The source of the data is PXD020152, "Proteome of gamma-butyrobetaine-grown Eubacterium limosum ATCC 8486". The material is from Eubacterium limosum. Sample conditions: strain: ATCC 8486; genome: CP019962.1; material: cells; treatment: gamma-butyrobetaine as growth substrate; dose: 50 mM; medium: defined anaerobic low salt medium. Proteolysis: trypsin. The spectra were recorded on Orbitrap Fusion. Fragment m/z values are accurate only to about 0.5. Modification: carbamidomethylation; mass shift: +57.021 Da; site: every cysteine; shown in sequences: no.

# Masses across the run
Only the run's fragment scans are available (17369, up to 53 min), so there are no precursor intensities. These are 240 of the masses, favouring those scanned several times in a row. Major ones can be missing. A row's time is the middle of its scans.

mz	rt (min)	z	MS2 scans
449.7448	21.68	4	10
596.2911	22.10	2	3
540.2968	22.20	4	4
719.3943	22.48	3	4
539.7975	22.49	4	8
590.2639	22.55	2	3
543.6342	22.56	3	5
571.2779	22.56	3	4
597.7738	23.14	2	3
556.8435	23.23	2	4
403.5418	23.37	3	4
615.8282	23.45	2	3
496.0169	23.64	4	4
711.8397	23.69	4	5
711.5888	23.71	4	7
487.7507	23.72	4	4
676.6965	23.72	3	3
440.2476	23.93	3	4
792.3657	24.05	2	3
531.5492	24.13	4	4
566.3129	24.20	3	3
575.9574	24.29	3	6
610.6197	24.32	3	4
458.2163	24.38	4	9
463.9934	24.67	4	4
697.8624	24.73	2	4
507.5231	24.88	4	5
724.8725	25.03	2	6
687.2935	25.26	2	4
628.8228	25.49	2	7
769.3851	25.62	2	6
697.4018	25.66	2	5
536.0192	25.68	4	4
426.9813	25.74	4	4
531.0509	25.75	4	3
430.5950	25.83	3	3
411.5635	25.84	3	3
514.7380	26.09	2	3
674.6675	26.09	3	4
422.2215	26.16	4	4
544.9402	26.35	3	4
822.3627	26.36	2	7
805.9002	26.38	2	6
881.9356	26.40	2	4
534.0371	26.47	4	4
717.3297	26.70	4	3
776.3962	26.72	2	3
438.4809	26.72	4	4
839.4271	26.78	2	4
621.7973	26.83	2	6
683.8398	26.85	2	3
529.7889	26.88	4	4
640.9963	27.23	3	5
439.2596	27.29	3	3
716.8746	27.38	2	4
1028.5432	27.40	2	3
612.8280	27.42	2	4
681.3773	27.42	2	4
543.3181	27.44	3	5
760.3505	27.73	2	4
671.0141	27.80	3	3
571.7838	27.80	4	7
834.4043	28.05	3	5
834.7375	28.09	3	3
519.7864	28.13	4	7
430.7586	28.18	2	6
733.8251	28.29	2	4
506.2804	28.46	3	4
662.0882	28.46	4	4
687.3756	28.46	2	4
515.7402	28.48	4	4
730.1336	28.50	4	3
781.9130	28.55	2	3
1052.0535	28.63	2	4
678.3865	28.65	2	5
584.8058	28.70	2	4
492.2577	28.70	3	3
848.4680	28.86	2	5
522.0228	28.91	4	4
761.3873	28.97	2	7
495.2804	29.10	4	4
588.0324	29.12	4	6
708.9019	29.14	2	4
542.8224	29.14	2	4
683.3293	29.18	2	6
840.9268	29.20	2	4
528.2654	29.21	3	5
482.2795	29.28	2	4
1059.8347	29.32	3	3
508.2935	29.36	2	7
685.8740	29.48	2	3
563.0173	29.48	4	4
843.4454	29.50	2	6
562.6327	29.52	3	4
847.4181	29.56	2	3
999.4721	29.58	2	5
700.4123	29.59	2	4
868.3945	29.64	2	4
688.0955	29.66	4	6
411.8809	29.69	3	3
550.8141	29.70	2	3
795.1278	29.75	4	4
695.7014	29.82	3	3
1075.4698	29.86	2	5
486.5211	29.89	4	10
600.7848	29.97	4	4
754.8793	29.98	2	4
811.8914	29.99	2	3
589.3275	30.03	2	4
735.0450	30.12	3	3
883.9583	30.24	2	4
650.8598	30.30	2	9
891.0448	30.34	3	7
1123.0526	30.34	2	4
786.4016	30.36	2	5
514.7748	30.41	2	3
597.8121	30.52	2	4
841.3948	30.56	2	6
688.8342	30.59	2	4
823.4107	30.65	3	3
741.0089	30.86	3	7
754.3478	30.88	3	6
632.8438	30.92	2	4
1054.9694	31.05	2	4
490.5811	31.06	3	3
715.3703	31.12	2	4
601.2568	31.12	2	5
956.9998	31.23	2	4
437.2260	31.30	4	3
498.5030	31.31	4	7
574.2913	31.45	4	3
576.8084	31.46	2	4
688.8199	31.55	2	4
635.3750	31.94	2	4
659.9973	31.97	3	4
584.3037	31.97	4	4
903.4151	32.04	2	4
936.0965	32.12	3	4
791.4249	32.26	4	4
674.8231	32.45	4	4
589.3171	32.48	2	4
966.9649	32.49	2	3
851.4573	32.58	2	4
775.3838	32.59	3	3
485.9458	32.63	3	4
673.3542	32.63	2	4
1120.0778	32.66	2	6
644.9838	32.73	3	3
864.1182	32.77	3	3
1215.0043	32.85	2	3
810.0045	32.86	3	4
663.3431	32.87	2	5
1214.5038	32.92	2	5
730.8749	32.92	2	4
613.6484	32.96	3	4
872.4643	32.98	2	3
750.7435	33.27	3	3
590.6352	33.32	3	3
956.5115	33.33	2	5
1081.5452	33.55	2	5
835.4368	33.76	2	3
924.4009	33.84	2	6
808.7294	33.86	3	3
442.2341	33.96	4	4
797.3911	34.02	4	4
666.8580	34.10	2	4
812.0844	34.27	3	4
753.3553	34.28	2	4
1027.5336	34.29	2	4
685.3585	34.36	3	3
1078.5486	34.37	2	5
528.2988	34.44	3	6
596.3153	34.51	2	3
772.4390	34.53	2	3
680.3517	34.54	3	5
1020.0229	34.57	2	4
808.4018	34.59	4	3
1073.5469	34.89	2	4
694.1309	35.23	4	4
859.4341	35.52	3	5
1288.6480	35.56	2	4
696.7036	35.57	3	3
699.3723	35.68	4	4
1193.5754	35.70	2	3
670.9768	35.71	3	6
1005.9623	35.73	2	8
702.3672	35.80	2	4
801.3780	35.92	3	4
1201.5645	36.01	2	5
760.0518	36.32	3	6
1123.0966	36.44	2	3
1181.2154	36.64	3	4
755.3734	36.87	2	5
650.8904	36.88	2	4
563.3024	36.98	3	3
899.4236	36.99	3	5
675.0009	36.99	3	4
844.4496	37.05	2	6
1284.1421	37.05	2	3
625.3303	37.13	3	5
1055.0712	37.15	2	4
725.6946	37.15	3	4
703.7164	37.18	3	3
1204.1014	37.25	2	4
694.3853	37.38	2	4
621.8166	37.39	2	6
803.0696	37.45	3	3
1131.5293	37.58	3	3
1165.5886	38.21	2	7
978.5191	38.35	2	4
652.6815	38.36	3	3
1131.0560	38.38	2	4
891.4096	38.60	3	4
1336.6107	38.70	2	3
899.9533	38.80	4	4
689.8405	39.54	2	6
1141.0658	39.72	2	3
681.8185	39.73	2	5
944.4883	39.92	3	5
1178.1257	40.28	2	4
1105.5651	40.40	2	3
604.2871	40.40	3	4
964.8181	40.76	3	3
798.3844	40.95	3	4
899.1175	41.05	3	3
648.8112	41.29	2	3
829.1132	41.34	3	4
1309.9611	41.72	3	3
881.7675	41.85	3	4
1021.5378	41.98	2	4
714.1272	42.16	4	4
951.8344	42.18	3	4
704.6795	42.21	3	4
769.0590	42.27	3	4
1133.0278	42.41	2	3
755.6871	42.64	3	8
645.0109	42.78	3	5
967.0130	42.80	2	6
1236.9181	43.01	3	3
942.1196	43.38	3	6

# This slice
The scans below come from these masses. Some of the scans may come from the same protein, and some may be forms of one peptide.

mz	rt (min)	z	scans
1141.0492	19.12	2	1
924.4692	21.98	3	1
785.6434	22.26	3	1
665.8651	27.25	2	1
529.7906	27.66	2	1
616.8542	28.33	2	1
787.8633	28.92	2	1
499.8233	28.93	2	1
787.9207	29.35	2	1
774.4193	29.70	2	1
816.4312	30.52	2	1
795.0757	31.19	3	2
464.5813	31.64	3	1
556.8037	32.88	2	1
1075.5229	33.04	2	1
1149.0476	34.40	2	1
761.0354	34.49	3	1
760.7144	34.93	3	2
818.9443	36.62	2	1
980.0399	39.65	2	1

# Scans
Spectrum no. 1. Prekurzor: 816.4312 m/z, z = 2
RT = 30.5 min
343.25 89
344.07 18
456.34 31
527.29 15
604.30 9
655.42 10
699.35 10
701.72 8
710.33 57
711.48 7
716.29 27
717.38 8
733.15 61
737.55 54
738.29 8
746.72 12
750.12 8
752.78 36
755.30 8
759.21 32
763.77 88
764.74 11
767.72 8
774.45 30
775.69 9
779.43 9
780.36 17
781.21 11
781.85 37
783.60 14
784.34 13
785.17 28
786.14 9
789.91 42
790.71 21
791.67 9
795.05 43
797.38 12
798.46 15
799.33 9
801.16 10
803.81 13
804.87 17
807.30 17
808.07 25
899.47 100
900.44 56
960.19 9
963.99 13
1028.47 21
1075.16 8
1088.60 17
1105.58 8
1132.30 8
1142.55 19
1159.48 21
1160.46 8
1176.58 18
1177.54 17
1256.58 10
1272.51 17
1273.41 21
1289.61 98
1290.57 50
Best candidate: VLYNNEPFQALPAR
Match confidence: 99%
Source protein: ABC transporter ATP-binding protein (B2M23_01775, A0AAC9QRE3)
Peak identities:
343.25,y3
456.34,y4
527.29,y5
604.30,b5
655.42,y6
710.33,y12++
716.29,b6-NH3
717.38,b6-NH3 M+1
807.30,precursor-H2O++
899.47,y8
900.44,y8 M+1
1028.47,y9
1105.58,b9
1142.55,y10
1159.48,b10-NH3
1160.46,b10-NH3 M+1
1176.58,b10
1256.58,y11
1272.51,b11-NH3
1289.61,b11
1290.57,b11 M+1

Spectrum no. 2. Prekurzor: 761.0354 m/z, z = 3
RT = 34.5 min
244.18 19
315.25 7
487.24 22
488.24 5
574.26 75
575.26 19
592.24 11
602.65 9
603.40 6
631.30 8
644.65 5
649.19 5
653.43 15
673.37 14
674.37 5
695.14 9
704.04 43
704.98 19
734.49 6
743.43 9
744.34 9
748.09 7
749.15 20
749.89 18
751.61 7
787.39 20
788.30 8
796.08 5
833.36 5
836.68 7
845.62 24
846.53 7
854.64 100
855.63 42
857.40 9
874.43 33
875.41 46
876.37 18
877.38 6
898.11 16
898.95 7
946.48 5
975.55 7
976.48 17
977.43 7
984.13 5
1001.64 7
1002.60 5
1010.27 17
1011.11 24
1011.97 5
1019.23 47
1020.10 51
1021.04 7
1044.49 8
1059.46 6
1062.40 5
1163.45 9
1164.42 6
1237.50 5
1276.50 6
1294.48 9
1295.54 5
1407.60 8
Best candidate: MITDMGLLTTCGLSNVSN(+0.98)GAPK
Match confidence: 95%
Source protein: Carbon monoxide dehydrogenase (acsE, A0A0U3EME7)
Peak identities:
244.18,y2
315.25,y3
487.24,y5
488.24,y5 M+1
574.26,y6
575.26,y6 M+1
592.24,b5
602.65,y12++
631.30,b6-H2O
649.19,b6
653.43,y13++
673.37,y7
674.37,y7 M+1
704.04,y14++
744.34,b7-H2O
748.09,b14++
787.39,y8
788.30,y8 M+1
845.62,y17++ or b16-H2O++
854.64,b16++
857.40,b8-H2O or y9-NH3
874.43,y9
875.41,b8
876.37,b8 M+1
898.11,b17++
946.48,b18-H2O++
976.48,b9
977.43,b9 M+1
984.13,b19++
1019.23,y20++
1044.49,y11
1237.50,b11
1276.50,b12-H2O
1294.48,b12
1295.54,b12 M+1
1407.60,b13

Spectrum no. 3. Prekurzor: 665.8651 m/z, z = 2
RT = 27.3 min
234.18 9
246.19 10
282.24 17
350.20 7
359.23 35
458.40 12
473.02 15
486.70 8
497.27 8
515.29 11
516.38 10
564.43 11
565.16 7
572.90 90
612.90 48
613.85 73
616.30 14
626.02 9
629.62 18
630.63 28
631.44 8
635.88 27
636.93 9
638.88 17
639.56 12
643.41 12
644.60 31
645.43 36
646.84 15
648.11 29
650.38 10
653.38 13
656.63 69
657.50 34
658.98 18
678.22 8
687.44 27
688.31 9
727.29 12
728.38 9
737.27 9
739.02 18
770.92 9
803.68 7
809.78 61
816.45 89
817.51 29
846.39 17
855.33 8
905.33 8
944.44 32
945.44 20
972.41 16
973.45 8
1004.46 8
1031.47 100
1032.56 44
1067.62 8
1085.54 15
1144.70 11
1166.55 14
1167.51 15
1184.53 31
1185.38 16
Best candidate: VSISQEDNVLVK
Match confidence: 99%
Source protein: DUF881 domain-containing protein (B2M23_19250, A0AAC9W4W1)
Peak identities:
246.19,y2
282.24,b3-H2O
359.23,y3
458.40,y4
497.27,b5-H2O
515.29,b5
572.90,y10++
616.30,y11++ or a6
656.63,precursor-H2O++
687.44,y6
688.31,y6 M+1
816.45,y7
817.51,y7 M+1
855.33,b8-H2O
944.44,y8
945.44,y8 M+1
972.41,b9
973.45,b9 M+1
1031.47,y9
1032.56,y9 M+1
1085.54,b10
1144.70,y10
1166.55,b11-H2O
1167.51,b11-NH3
1184.53,b11
1185.38,b11 M+1

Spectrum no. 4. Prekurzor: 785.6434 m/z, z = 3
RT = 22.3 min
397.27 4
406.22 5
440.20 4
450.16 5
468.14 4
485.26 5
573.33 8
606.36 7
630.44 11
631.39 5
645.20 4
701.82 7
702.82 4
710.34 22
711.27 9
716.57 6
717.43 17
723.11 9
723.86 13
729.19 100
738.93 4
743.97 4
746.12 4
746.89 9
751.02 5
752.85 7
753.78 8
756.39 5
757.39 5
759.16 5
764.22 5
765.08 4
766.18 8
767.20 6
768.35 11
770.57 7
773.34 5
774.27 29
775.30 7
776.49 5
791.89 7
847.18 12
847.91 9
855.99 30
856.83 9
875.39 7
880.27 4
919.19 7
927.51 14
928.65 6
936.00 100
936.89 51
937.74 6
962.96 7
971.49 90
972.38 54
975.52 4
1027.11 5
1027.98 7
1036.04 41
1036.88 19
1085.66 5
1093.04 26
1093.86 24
Best candidate: GLNEACQYCNHQNCAECAR
Match confidence: 99%
Source protein: Ferredoxin (B2M23_01975, A0AAC9W1U9)
Peak identities:
406.22,y3
485.26,b5
573.33,y9++
606.36,y5
630.44,y10++
645.20,b6
710.34,y11++
729.19,y17+++ or b12-H2O++
766.18,y6
773.34,b7
791.89,y12++
855.99,y13++
875.39,b14++
880.27,y7
936.00,y14++
971.49,y15++
975.52,b16++
1036.04,y16++
1093.04,y17++

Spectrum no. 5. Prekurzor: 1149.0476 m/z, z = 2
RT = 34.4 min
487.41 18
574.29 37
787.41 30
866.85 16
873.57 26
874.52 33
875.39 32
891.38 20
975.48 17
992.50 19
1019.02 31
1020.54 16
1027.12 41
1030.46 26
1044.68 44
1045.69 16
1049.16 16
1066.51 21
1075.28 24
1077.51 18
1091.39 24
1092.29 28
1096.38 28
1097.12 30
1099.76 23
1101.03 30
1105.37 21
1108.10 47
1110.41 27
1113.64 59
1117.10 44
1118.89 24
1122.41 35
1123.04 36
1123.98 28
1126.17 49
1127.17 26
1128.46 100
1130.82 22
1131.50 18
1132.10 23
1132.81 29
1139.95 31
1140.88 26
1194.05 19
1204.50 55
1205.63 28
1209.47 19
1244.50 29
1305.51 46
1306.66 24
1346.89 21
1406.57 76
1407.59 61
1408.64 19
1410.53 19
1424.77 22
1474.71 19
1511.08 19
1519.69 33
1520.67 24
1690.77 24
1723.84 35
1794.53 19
Relative to scan 2, the neutral mass is about 16.00 Da heavier. Shared peaks include scan 2's y5, y6, y8, y9, y11 and y20++. Shifted by that mass: that scan's b8 to 891.38, b9 to 992.50.
Best candidate: M(+15.99)ITDMGLLTTCGLSNVSN(+0.98)GAPK
Match confidence: 55%
Alternative assignments: MITDM(+15.99)GLLTTCGLSNVSN(+0.98)GAPK [35%]
The peaks do not settle the modification site.
Source protein: Carbon monoxide dehydrogenase (acsE, A0A0U3EME7)
Peak identities (top candidate):
487.41,y5
574.29,y6
787.41,y8
873.57,b8-H2O
874.52,y9
891.38,b8
992.50,b9
1019.02,y20++
1044.68,y11
1045.69,y11 M+1
1139.95,precursor-H2O++
1204.50,y12
1205.63,y12 M+1
1305.51,y13
1306.66,y13 M+1
1406.57,y14
1407.59,y14 M+1
1519.69,y15
1520.67,y15 M+1
1723.84,b16

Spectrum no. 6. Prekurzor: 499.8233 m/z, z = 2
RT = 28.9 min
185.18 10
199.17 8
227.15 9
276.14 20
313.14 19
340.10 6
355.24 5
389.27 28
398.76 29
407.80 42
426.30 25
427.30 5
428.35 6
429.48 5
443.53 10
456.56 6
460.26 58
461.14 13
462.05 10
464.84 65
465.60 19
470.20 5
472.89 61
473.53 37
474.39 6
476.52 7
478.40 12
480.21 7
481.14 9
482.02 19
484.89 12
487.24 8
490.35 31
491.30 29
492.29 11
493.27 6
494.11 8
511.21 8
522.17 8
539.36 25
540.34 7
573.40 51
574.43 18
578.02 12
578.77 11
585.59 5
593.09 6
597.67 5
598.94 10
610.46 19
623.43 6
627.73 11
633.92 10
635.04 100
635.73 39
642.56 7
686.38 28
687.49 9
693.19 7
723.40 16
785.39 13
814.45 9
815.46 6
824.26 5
Best candidate: LAQIIAITR
Match confidence: 99%
Source protein: Radical SAM protein (B2M23_13080, A0AAC9QVB3)
Peak identities:
185.18,b2
276.14,y2
313.14,b3
389.27,y3
407.80,y7++
426.30,b4
427.30,b4 M+1
460.26,y4
461.14,y4 M+1
490.35,precursor-H2O++
539.36,b5
540.34,b5 M+1
573.40,y5
574.43,y5 M+1
610.46,b6
686.38,y6
687.49,y6 M+1
723.40,b7
814.45,y7
815.46,y7 M+1

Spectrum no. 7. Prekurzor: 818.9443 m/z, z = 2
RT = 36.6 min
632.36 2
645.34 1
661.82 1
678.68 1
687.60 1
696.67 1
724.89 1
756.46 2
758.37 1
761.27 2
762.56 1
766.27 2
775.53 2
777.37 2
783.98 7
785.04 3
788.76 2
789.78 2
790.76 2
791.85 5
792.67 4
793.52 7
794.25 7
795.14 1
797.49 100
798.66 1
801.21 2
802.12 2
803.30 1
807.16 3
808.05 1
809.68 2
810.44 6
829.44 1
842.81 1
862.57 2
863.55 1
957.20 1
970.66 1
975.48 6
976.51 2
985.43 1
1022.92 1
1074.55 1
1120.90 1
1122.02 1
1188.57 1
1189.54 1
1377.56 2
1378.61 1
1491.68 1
Best candidate: STLFNVLTESDAVIK
Match confidence: 90%
Source protein: GTPase HflX (hflX, A0AAC9W4F2)
Peak identities:
761.27,y7
862.57,y8
975.48,y9
976.51,y9 M+1

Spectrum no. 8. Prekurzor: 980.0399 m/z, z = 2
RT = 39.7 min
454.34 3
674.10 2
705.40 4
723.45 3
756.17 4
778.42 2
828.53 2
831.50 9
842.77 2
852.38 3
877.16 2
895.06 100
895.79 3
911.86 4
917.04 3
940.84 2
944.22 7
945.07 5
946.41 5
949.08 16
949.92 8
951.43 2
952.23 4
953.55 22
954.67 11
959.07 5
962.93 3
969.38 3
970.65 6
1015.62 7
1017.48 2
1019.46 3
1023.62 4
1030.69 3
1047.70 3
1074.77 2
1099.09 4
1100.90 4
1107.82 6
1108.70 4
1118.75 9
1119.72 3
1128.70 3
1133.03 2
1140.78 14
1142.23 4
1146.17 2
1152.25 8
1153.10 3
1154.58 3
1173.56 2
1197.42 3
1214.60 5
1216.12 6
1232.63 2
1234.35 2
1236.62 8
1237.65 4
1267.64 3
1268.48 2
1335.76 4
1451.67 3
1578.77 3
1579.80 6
Best candidate: GIPIGADVEYIDEITLIK
Match confidence: 90%
Source protein: Recombination protein RecR (recR, A0AAC9QUX9)
Peak identities:
705.40,b8-H2O
723.45,b8
831.50,y7
852.38,b9
895.06,y16++
1015.62,b10
1128.70,b11
1236.62,y10
1237.65,y10 M+1
1335.76,y11
1578.77,y14

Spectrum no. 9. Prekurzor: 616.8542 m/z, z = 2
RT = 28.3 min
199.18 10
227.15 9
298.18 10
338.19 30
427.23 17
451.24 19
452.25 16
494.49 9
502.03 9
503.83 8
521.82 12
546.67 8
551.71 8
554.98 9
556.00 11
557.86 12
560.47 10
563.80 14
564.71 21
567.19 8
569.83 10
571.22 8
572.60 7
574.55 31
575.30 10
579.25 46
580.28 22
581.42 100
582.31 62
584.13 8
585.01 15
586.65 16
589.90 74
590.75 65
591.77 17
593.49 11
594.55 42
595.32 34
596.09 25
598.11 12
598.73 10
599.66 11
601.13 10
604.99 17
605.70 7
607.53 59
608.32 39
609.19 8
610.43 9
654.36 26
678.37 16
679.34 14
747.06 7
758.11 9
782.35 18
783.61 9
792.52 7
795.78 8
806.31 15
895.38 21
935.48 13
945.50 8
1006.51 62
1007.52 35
Best candidate: LIAEQVQIYR
Match confidence: 99%
Source protein: Type I restriction enzyme endonuclease subunit (B2M23_14885, A0AAC9QW72)
Peak identities:
199.18,a2
227.15,b2
298.18,b3
338.19,y2
427.23,b4
451.24,y3
503.83,y8++
560.47,y9++
579.25,y4
580.28,y4 M+1
607.53,precursor-H2O++
654.36,b6
678.37,y5
782.35,b7
806.31,y6
895.38,b8
935.48,y7
1006.51,y8
1007.52,y8 M+1

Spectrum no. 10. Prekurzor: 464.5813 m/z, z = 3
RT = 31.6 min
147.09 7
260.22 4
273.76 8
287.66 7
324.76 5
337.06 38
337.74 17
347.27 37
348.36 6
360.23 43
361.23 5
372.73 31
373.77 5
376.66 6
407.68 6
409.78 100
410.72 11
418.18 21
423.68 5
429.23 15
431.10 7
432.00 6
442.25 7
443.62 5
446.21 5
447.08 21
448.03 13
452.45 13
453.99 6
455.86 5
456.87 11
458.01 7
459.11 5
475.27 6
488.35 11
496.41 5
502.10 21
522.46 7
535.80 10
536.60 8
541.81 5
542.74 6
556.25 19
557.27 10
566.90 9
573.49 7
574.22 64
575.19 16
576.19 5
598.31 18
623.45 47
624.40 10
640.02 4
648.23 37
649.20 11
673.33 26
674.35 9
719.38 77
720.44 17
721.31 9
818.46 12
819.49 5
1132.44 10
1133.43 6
Best candidate: LMETVVACDIIK
Match confidence: 99%
Source protein: Carbon monoxide dehydrogenase (acsE, A0A0U3EME7)
Peak identities:
147.09,y1
260.22,y2
324.76,y5++
337.06,b6++
360.23,y6++
372.73,b7++
409.78,y7++
475.27,b4
488.35,y4
556.25,b5-H2O
566.90,b10++
574.22,b5 or y10++
623.45,b11++
640.02,y11++
648.23,y5
649.20,y5 M+1
673.33,b6
674.35,b6 M+1
719.38,y6
720.44,y6 M+1
818.46,y7
819.49,y7 M+1
1132.44,b10
1133.43,b10 M+1

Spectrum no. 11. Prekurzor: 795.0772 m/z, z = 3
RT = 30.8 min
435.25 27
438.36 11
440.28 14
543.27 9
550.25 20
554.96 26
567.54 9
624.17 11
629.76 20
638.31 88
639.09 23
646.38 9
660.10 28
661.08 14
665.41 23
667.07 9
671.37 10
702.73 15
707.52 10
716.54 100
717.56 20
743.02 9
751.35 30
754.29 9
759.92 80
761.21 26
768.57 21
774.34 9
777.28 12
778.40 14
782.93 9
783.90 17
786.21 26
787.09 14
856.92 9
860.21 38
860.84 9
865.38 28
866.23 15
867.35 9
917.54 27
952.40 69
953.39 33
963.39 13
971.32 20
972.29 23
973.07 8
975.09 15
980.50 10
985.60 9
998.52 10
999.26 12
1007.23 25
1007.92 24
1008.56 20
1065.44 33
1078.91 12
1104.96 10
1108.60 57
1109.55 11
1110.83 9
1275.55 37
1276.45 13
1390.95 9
Best candidate: VENAEKPVLQPLISAEDDPYR
Match confidence: 99%
Source protein: Polyphosphate:AMP phosphotransferase (pap, A0ABT5ULC2)
Peak identities:
435.25,y3
543.27,b5
550.25,y4
554.96,b10++
638.31,y11++
660.10,b12++
665.41,y5
671.37,b6
707.52,b13-H2O++
716.54,b13++
759.92,b14++
777.28,y6-NH3
856.92,y15++
860.21,b16++
865.38,y7
866.23,y7 M+1
917.54,b17++
952.40,y8
953.39,y8 M+1
975.09,b18++
980.50,b9
985.60,y17++
1065.44,y9
1104.96,b20++
1108.60,b10
1109.55,b10 M+1
1275.55,y11
1276.45,y11 M+1

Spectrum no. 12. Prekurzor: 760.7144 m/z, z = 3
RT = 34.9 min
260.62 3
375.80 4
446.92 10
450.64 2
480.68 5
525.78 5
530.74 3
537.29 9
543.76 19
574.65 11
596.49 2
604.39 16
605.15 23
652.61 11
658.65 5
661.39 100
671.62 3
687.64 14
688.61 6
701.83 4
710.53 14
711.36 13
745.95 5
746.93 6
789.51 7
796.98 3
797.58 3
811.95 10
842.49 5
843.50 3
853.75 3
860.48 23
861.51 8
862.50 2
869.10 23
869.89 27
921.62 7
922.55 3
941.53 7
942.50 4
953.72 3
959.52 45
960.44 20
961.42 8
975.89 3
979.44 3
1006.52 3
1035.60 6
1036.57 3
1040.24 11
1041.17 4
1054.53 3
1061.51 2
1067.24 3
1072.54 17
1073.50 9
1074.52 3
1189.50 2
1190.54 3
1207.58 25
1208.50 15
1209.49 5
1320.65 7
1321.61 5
Best candidate: no confident match

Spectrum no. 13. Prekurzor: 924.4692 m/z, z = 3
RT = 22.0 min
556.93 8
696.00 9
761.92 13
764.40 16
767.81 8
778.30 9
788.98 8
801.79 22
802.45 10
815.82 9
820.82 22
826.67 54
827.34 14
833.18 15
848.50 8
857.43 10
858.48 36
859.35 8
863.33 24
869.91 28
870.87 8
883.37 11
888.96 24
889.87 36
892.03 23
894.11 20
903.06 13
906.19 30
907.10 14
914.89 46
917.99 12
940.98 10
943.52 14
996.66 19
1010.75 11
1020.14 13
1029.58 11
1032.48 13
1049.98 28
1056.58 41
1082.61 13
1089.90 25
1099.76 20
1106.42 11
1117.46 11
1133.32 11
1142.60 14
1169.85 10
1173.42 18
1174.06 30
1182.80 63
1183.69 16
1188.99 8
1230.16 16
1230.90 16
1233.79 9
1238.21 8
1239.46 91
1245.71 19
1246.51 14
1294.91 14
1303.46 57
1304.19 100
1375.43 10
Best candidate: LMETVVACDIIKN(+0.98)NILYADSVLEF
Match confidence: 50%
Alternative assignments: LMETVVACDIIKNN(+0.98)ILYADSVLEF [30%]; another sequence or form [20%]
The peaks do not settle the modification site.
Source protein: Carbon monoxide dehydrogenase (acsE, A0A0U3EME7), if the peptide is right
Peak identities (top candidate):
820.82,y14++
858.48,b15++
914.89,b16++
943.52,y8
996.66,b17++
1049.98,y18++
1056.58,y9
1099.76,y19++
1133.32,b20++
1182.80,b21++
1239.46,b22++
1245.71,b11
1303.46,b23++

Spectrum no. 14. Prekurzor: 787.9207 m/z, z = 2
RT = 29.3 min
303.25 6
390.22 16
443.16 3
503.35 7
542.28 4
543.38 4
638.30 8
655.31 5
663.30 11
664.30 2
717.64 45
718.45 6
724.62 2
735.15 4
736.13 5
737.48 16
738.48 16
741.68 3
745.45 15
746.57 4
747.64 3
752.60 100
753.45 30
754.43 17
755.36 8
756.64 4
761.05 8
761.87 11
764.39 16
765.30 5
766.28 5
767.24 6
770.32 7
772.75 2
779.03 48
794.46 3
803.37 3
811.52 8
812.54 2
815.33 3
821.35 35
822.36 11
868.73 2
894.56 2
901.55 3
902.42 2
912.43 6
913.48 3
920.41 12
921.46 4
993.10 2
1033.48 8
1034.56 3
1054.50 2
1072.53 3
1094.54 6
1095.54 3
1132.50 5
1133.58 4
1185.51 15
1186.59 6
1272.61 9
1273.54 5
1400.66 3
Best candidate: NSAAVVLVGTCISQR
Match confidence: 99%
Source protein: Ferredoxin (B2M23_01975, A0AAC9W1U9)
Peak identities:
303.25,y2
390.22,y3
443.16,b5
503.35,y4
542.28,b6
638.30,b7-NH3
655.31,b7
663.30,y5
664.30,y5 M+1
737.48,b8-NH3
754.43,b8
755.36,b8 M+1
764.39,y6
765.30,y6 M+1
779.03,precursor-H2O++
794.46,b9-NH3
803.37,y7-H2O
811.52,b9
812.54,b9 M+1
821.35,y7
822.36,y7 M+1
894.56,b10-H2O
912.43,b10
913.48,b10 M+1
920.41,y8
921.46,y8 M+1
1033.48,y9
1034.56,y9 M+1
1054.50,b11-H2O
1072.53,b11
1132.50,y10
1133.58,y10 M+1
1185.51,b12
1186.59,b12 M+1
1272.61,b13
1273.54,b13 M+1
1400.66,b14

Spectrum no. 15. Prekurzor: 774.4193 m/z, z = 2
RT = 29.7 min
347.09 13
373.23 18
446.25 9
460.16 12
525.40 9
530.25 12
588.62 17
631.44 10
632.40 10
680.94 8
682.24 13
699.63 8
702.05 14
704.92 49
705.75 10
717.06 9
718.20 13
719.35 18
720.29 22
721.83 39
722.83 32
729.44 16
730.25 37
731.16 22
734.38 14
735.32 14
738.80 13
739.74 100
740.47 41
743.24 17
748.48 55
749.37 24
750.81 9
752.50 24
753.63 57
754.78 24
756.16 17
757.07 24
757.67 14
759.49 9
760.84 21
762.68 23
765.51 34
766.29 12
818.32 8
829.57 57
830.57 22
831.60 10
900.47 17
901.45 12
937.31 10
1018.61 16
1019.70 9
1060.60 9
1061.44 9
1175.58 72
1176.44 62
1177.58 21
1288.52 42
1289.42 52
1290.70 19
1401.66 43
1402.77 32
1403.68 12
Compared with scan 10, the neutral mass is about 156.10 Da heavier. The peaks in common include that scan's y6 and y7. Moved by the same mass: that scan's b6 to 829.57 (b7 here), b10 to 1288.52 (b11 here).
Best candidate: RLMETVVACDIIK
Match confidence: 99%
Source protein: Carbon monoxide dehydrogenase (acsE, A0A0U3EME7)
Peak identities:
373.23,y3 or a3
530.25,b4
719.35,y6
730.25,b6
731.16,b6 M+1
765.51,precursor-H2O++
818.32,y7
829.57,b7
830.57,b7 M+1
900.47,b8
901.45,b8 M+1
1018.61,y9
1019.70,y9 M+1
1060.60,b9
1175.58,b10
1176.44,b10 M+1
1288.52,b11
1401.66,b12
1402.77,b12 M+1

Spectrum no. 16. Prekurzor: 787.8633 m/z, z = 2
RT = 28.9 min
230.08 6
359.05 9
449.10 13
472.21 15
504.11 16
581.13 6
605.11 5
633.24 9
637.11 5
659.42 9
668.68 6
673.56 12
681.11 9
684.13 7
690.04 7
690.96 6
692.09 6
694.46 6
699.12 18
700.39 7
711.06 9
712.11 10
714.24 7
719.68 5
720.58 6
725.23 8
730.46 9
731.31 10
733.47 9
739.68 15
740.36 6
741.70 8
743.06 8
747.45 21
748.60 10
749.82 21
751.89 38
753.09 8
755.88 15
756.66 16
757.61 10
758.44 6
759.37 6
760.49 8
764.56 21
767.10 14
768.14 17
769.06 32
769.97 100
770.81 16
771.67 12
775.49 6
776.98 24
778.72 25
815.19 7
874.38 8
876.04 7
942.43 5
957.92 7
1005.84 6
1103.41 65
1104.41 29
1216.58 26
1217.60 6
Best candidate: NDELNN(+0.98)QLEDLEK
Match confidence: 50%
Alternative assignments: NDELN(+0.98)NQLEDLEK [45%]
The peaks do not settle the modification site.
Source protein: DUF881 domain-containing protein (B2M23_19250, A0AAC9W4W1)
Peak identities (top candidate):
230.08,b2
359.05,b3
472.21,b4
504.11,y4
633.24,y5
673.56,y11++
684.13,b6-NH3
778.72,precursor-H2O++
874.38,y7
942.43,b8
1103.41,y9
1104.41,y9 M+1
1216.58,y10
1217.60,y10 M+1

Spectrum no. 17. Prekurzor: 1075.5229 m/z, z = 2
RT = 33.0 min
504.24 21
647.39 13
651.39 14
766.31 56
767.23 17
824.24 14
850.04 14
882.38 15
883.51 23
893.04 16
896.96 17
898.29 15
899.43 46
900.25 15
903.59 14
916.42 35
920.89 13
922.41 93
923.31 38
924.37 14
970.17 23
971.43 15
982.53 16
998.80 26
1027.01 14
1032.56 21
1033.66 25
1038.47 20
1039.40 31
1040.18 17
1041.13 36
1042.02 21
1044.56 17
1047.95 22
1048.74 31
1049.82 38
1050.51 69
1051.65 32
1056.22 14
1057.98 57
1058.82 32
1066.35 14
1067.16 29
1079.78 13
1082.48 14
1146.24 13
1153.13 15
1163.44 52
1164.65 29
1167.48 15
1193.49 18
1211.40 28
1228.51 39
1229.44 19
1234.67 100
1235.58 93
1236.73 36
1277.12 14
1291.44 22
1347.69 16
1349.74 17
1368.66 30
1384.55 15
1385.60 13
Best candidate: TNENENTIALQGVDFSIER
Match confidence: 99%
Source protein: Energy-coupling factor transporter ATP-binding protein EcfA1 (ecfA1, A0A6N2ZXS1)
Peak identities:
504.24,y4
651.39,y5
766.31,y6
767.23,y6 M+1
898.29,b8-H2O
903.59,y16++
916.42,b8
922.41,y8
923.31,y8 M+1
1050.51,y9
1051.65,y9 M+1
1066.35,precursor-H2O++
1082.48,b10-H2O
1163.44,y10
1228.51,b11
1229.44,b11 M+1
1234.67,y11
1235.58,y11 M+1
1347.69,y12
1384.55,b13
1385.60,b13 M+1

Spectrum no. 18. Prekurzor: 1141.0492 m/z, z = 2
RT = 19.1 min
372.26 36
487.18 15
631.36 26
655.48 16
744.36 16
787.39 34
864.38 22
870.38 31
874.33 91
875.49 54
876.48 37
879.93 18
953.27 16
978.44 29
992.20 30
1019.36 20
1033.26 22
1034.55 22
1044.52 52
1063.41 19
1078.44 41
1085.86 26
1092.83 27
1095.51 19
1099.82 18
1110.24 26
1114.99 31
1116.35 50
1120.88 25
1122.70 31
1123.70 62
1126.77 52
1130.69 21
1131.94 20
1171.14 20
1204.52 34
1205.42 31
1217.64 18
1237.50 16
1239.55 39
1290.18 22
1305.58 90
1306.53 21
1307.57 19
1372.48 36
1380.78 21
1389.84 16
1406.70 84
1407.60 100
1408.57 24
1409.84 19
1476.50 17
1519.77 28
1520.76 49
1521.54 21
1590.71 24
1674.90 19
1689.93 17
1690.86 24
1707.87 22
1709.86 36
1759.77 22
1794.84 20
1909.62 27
Same neutral mass as scan 2, at another charge, but 15 min earlier. Recurring here: that scan's b11, b13, y5, y8, y9 and y11.
Best candidate: MITDMGLLTTCGLSNVSN(+0.98)GAPK
Match confidence: 95%
Source protein: Carbon monoxide dehydrogenase (acsE, A0A0U3EME7)
Peak identities:
372.26,y4
487.18,y5
631.36,b6-H2O
744.36,b7-H2O
787.39,y8
874.33,y9
1044.52,y11
1204.52,y12
1205.42,y12 M+1
1237.50,b11
1305.58,y13
1306.53,y13 M+1
1406.70,y14
1407.60,b13
1408.57,b13 M+1
1519.77,y15
1590.71,b15-H2O
1689.93,y17
1690.86,b16-NH3
1707.87,b16
1794.84,b17

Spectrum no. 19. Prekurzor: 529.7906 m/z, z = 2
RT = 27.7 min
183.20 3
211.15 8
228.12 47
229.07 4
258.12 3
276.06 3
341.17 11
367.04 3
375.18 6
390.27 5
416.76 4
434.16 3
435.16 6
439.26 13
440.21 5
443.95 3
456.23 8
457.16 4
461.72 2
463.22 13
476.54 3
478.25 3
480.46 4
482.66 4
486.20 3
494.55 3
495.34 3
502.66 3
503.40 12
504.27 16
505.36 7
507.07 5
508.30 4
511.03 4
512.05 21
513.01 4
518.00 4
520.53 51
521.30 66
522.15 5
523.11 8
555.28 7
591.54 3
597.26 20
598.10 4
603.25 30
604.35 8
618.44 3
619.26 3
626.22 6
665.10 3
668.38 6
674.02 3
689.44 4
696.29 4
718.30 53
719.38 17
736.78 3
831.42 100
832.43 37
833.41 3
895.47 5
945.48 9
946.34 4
Best candidate: LNLDVEVEK
Match confidence: 99%
Source protein: Polyphosphate:AMP phosphotransferase (pap, A0ABT5ULC2)
Peak identities:
211.15,b2-NH3
228.12,b2
258.12,y2-H2O
276.06,y2
341.17,b3
375.18,y3
439.26,b4-NH3
440.21,b4-NH3 M+1
456.23,b4
486.20,y4-H2O
504.27,y4
505.36,y4 M+1
520.53,precursor-H2O++
555.28,b5
603.25,y5
604.35,y5 M+1
718.30,y6
719.38,y6 M+1
831.42,y7
832.43,y7 M+1
895.47,b8-NH3
945.48,y8
946.34,y8 M+1

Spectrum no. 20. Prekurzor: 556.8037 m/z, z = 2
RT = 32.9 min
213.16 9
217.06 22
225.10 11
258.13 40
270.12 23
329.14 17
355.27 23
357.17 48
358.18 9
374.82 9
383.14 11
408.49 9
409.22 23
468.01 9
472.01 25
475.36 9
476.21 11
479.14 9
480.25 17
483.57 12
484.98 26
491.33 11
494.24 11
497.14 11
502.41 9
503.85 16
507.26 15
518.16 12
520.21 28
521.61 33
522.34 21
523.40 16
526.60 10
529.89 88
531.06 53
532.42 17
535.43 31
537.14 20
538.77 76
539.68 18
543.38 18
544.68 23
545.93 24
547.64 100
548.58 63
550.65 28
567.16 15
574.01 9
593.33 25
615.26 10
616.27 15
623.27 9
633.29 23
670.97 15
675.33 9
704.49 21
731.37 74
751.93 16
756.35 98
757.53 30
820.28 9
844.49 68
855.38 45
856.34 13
Best candidate: SGLVYLADFK
Match confidence: 99%
Source protein: Type I restriction enzyme endonuclease subunit (B2M23_14885, A0AAC9QW72)
Peak identities:
258.13,b3
329.14,a4
357.17,b4
358.18,b4 M+1
409.22,y3
480.25,y4
484.98,y8++
520.21,b5
547.64,precursor-H2O++
593.33,y5
615.26,b6-H2O
633.29,b6
756.35,y6
757.53,y6 M+1
855.38,y7
856.34,y7 M+1

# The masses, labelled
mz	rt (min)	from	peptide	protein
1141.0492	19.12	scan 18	MITDMGLLTTCGLSNVSN(+0.98)GAPK	acsE
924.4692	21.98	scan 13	LMETVVACDIIKN(+0.98)NILYADSVLEF (uncertain)	acsE, if the peptide is right
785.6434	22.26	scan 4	GLNEACQYCNHQNCAECAR	Ferredoxin (A0AAC9W1U9)
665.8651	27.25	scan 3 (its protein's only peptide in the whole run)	VSISQEDNVLVK	DUF881 domain-containing protein (A0AAC9W4W1) (rests on one peptide)
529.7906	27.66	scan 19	LNLDVEVEK	pap
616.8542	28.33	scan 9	LIAEQVQIYR	Type I restriction enzyme endonuclease subunit (A0AAC9QW72)
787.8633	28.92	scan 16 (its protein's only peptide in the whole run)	NDELNN(+0.98)QLEDLEK (site uncertain)	DUF881 domain-containing protein (A0AAC9W4W1) (rests on one peptide)
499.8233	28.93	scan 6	LAQIIAITR	Radical SAM protein (A0AAC9QVB3)
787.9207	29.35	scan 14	NSAAVVLVGTCISQR	Ferredoxin (A0AAC9W1U9)
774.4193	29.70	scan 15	RLMETVVACDIIK	acsE
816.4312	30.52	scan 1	VLYNNEPFQALPAR	ABC transporter ATP-binding protein (A0AAC9QRE3)
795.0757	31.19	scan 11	VENAEKPVLQPLISAEDDPYR	pap
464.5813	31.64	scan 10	LMETVVACDIIK	acsE
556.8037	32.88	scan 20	SGLVYLADFK	Type I restriction enzyme endonuclease subunit (A0AAC9QW72)
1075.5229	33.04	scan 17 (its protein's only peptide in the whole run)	TNENENTIALQGVDFSIER	ecfA1 (rests on one peptide)
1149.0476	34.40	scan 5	M(+15.99)ITDMGLLTTCGLSNVSN(+0.98)GAPK (site uncertain)	acsE
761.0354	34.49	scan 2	MITDMGLLTTCGLSNVSN(+0.98)GAPK	acsE
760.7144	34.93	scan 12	unlabelled	-
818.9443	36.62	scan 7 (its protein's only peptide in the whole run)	STLFNVLTESDAVIK	hflX (rests on one peptide)
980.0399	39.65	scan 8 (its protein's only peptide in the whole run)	GIPIGADVEYIDEITLIK	recR (rests on one peptide)

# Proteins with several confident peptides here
- Scans 2, 5, 10, 15 and 18: 3 peptides of Carbon monoxide dehydrogenase (acsE, A0A0U3EME7). These scans cover residues 186-207 and 237-249 of its 261 residues. Scan 13 may belong here too.
- Scans 3 and 16: 2 peptides of DUF881 domain-containing protein (B2M23_19250, A0AAC9W4W1). These scans cover residues 53-65 and 206-217 of its 238 residues.
- Scans 4 and 14: 2 peptides of Ferredoxin (B2M23_01975, A0AAC9W1U9). These scans cover residues 74-107 of its 177 residues.
- Scans 9 and 20: 2 peptides of Type I restriction enzyme endonuclease subunit (B2M23_14885, A0AAC9QW72). These scans cover residues 102-111 and 856-865 of its 1045 residues.
- Scans 11 and 19: 2 peptides of Polyphosphate:AMP phosphotransferase (pap, A0ABT5ULC2). These scans cover residues 5-13 and 234-254 of its 495 residues.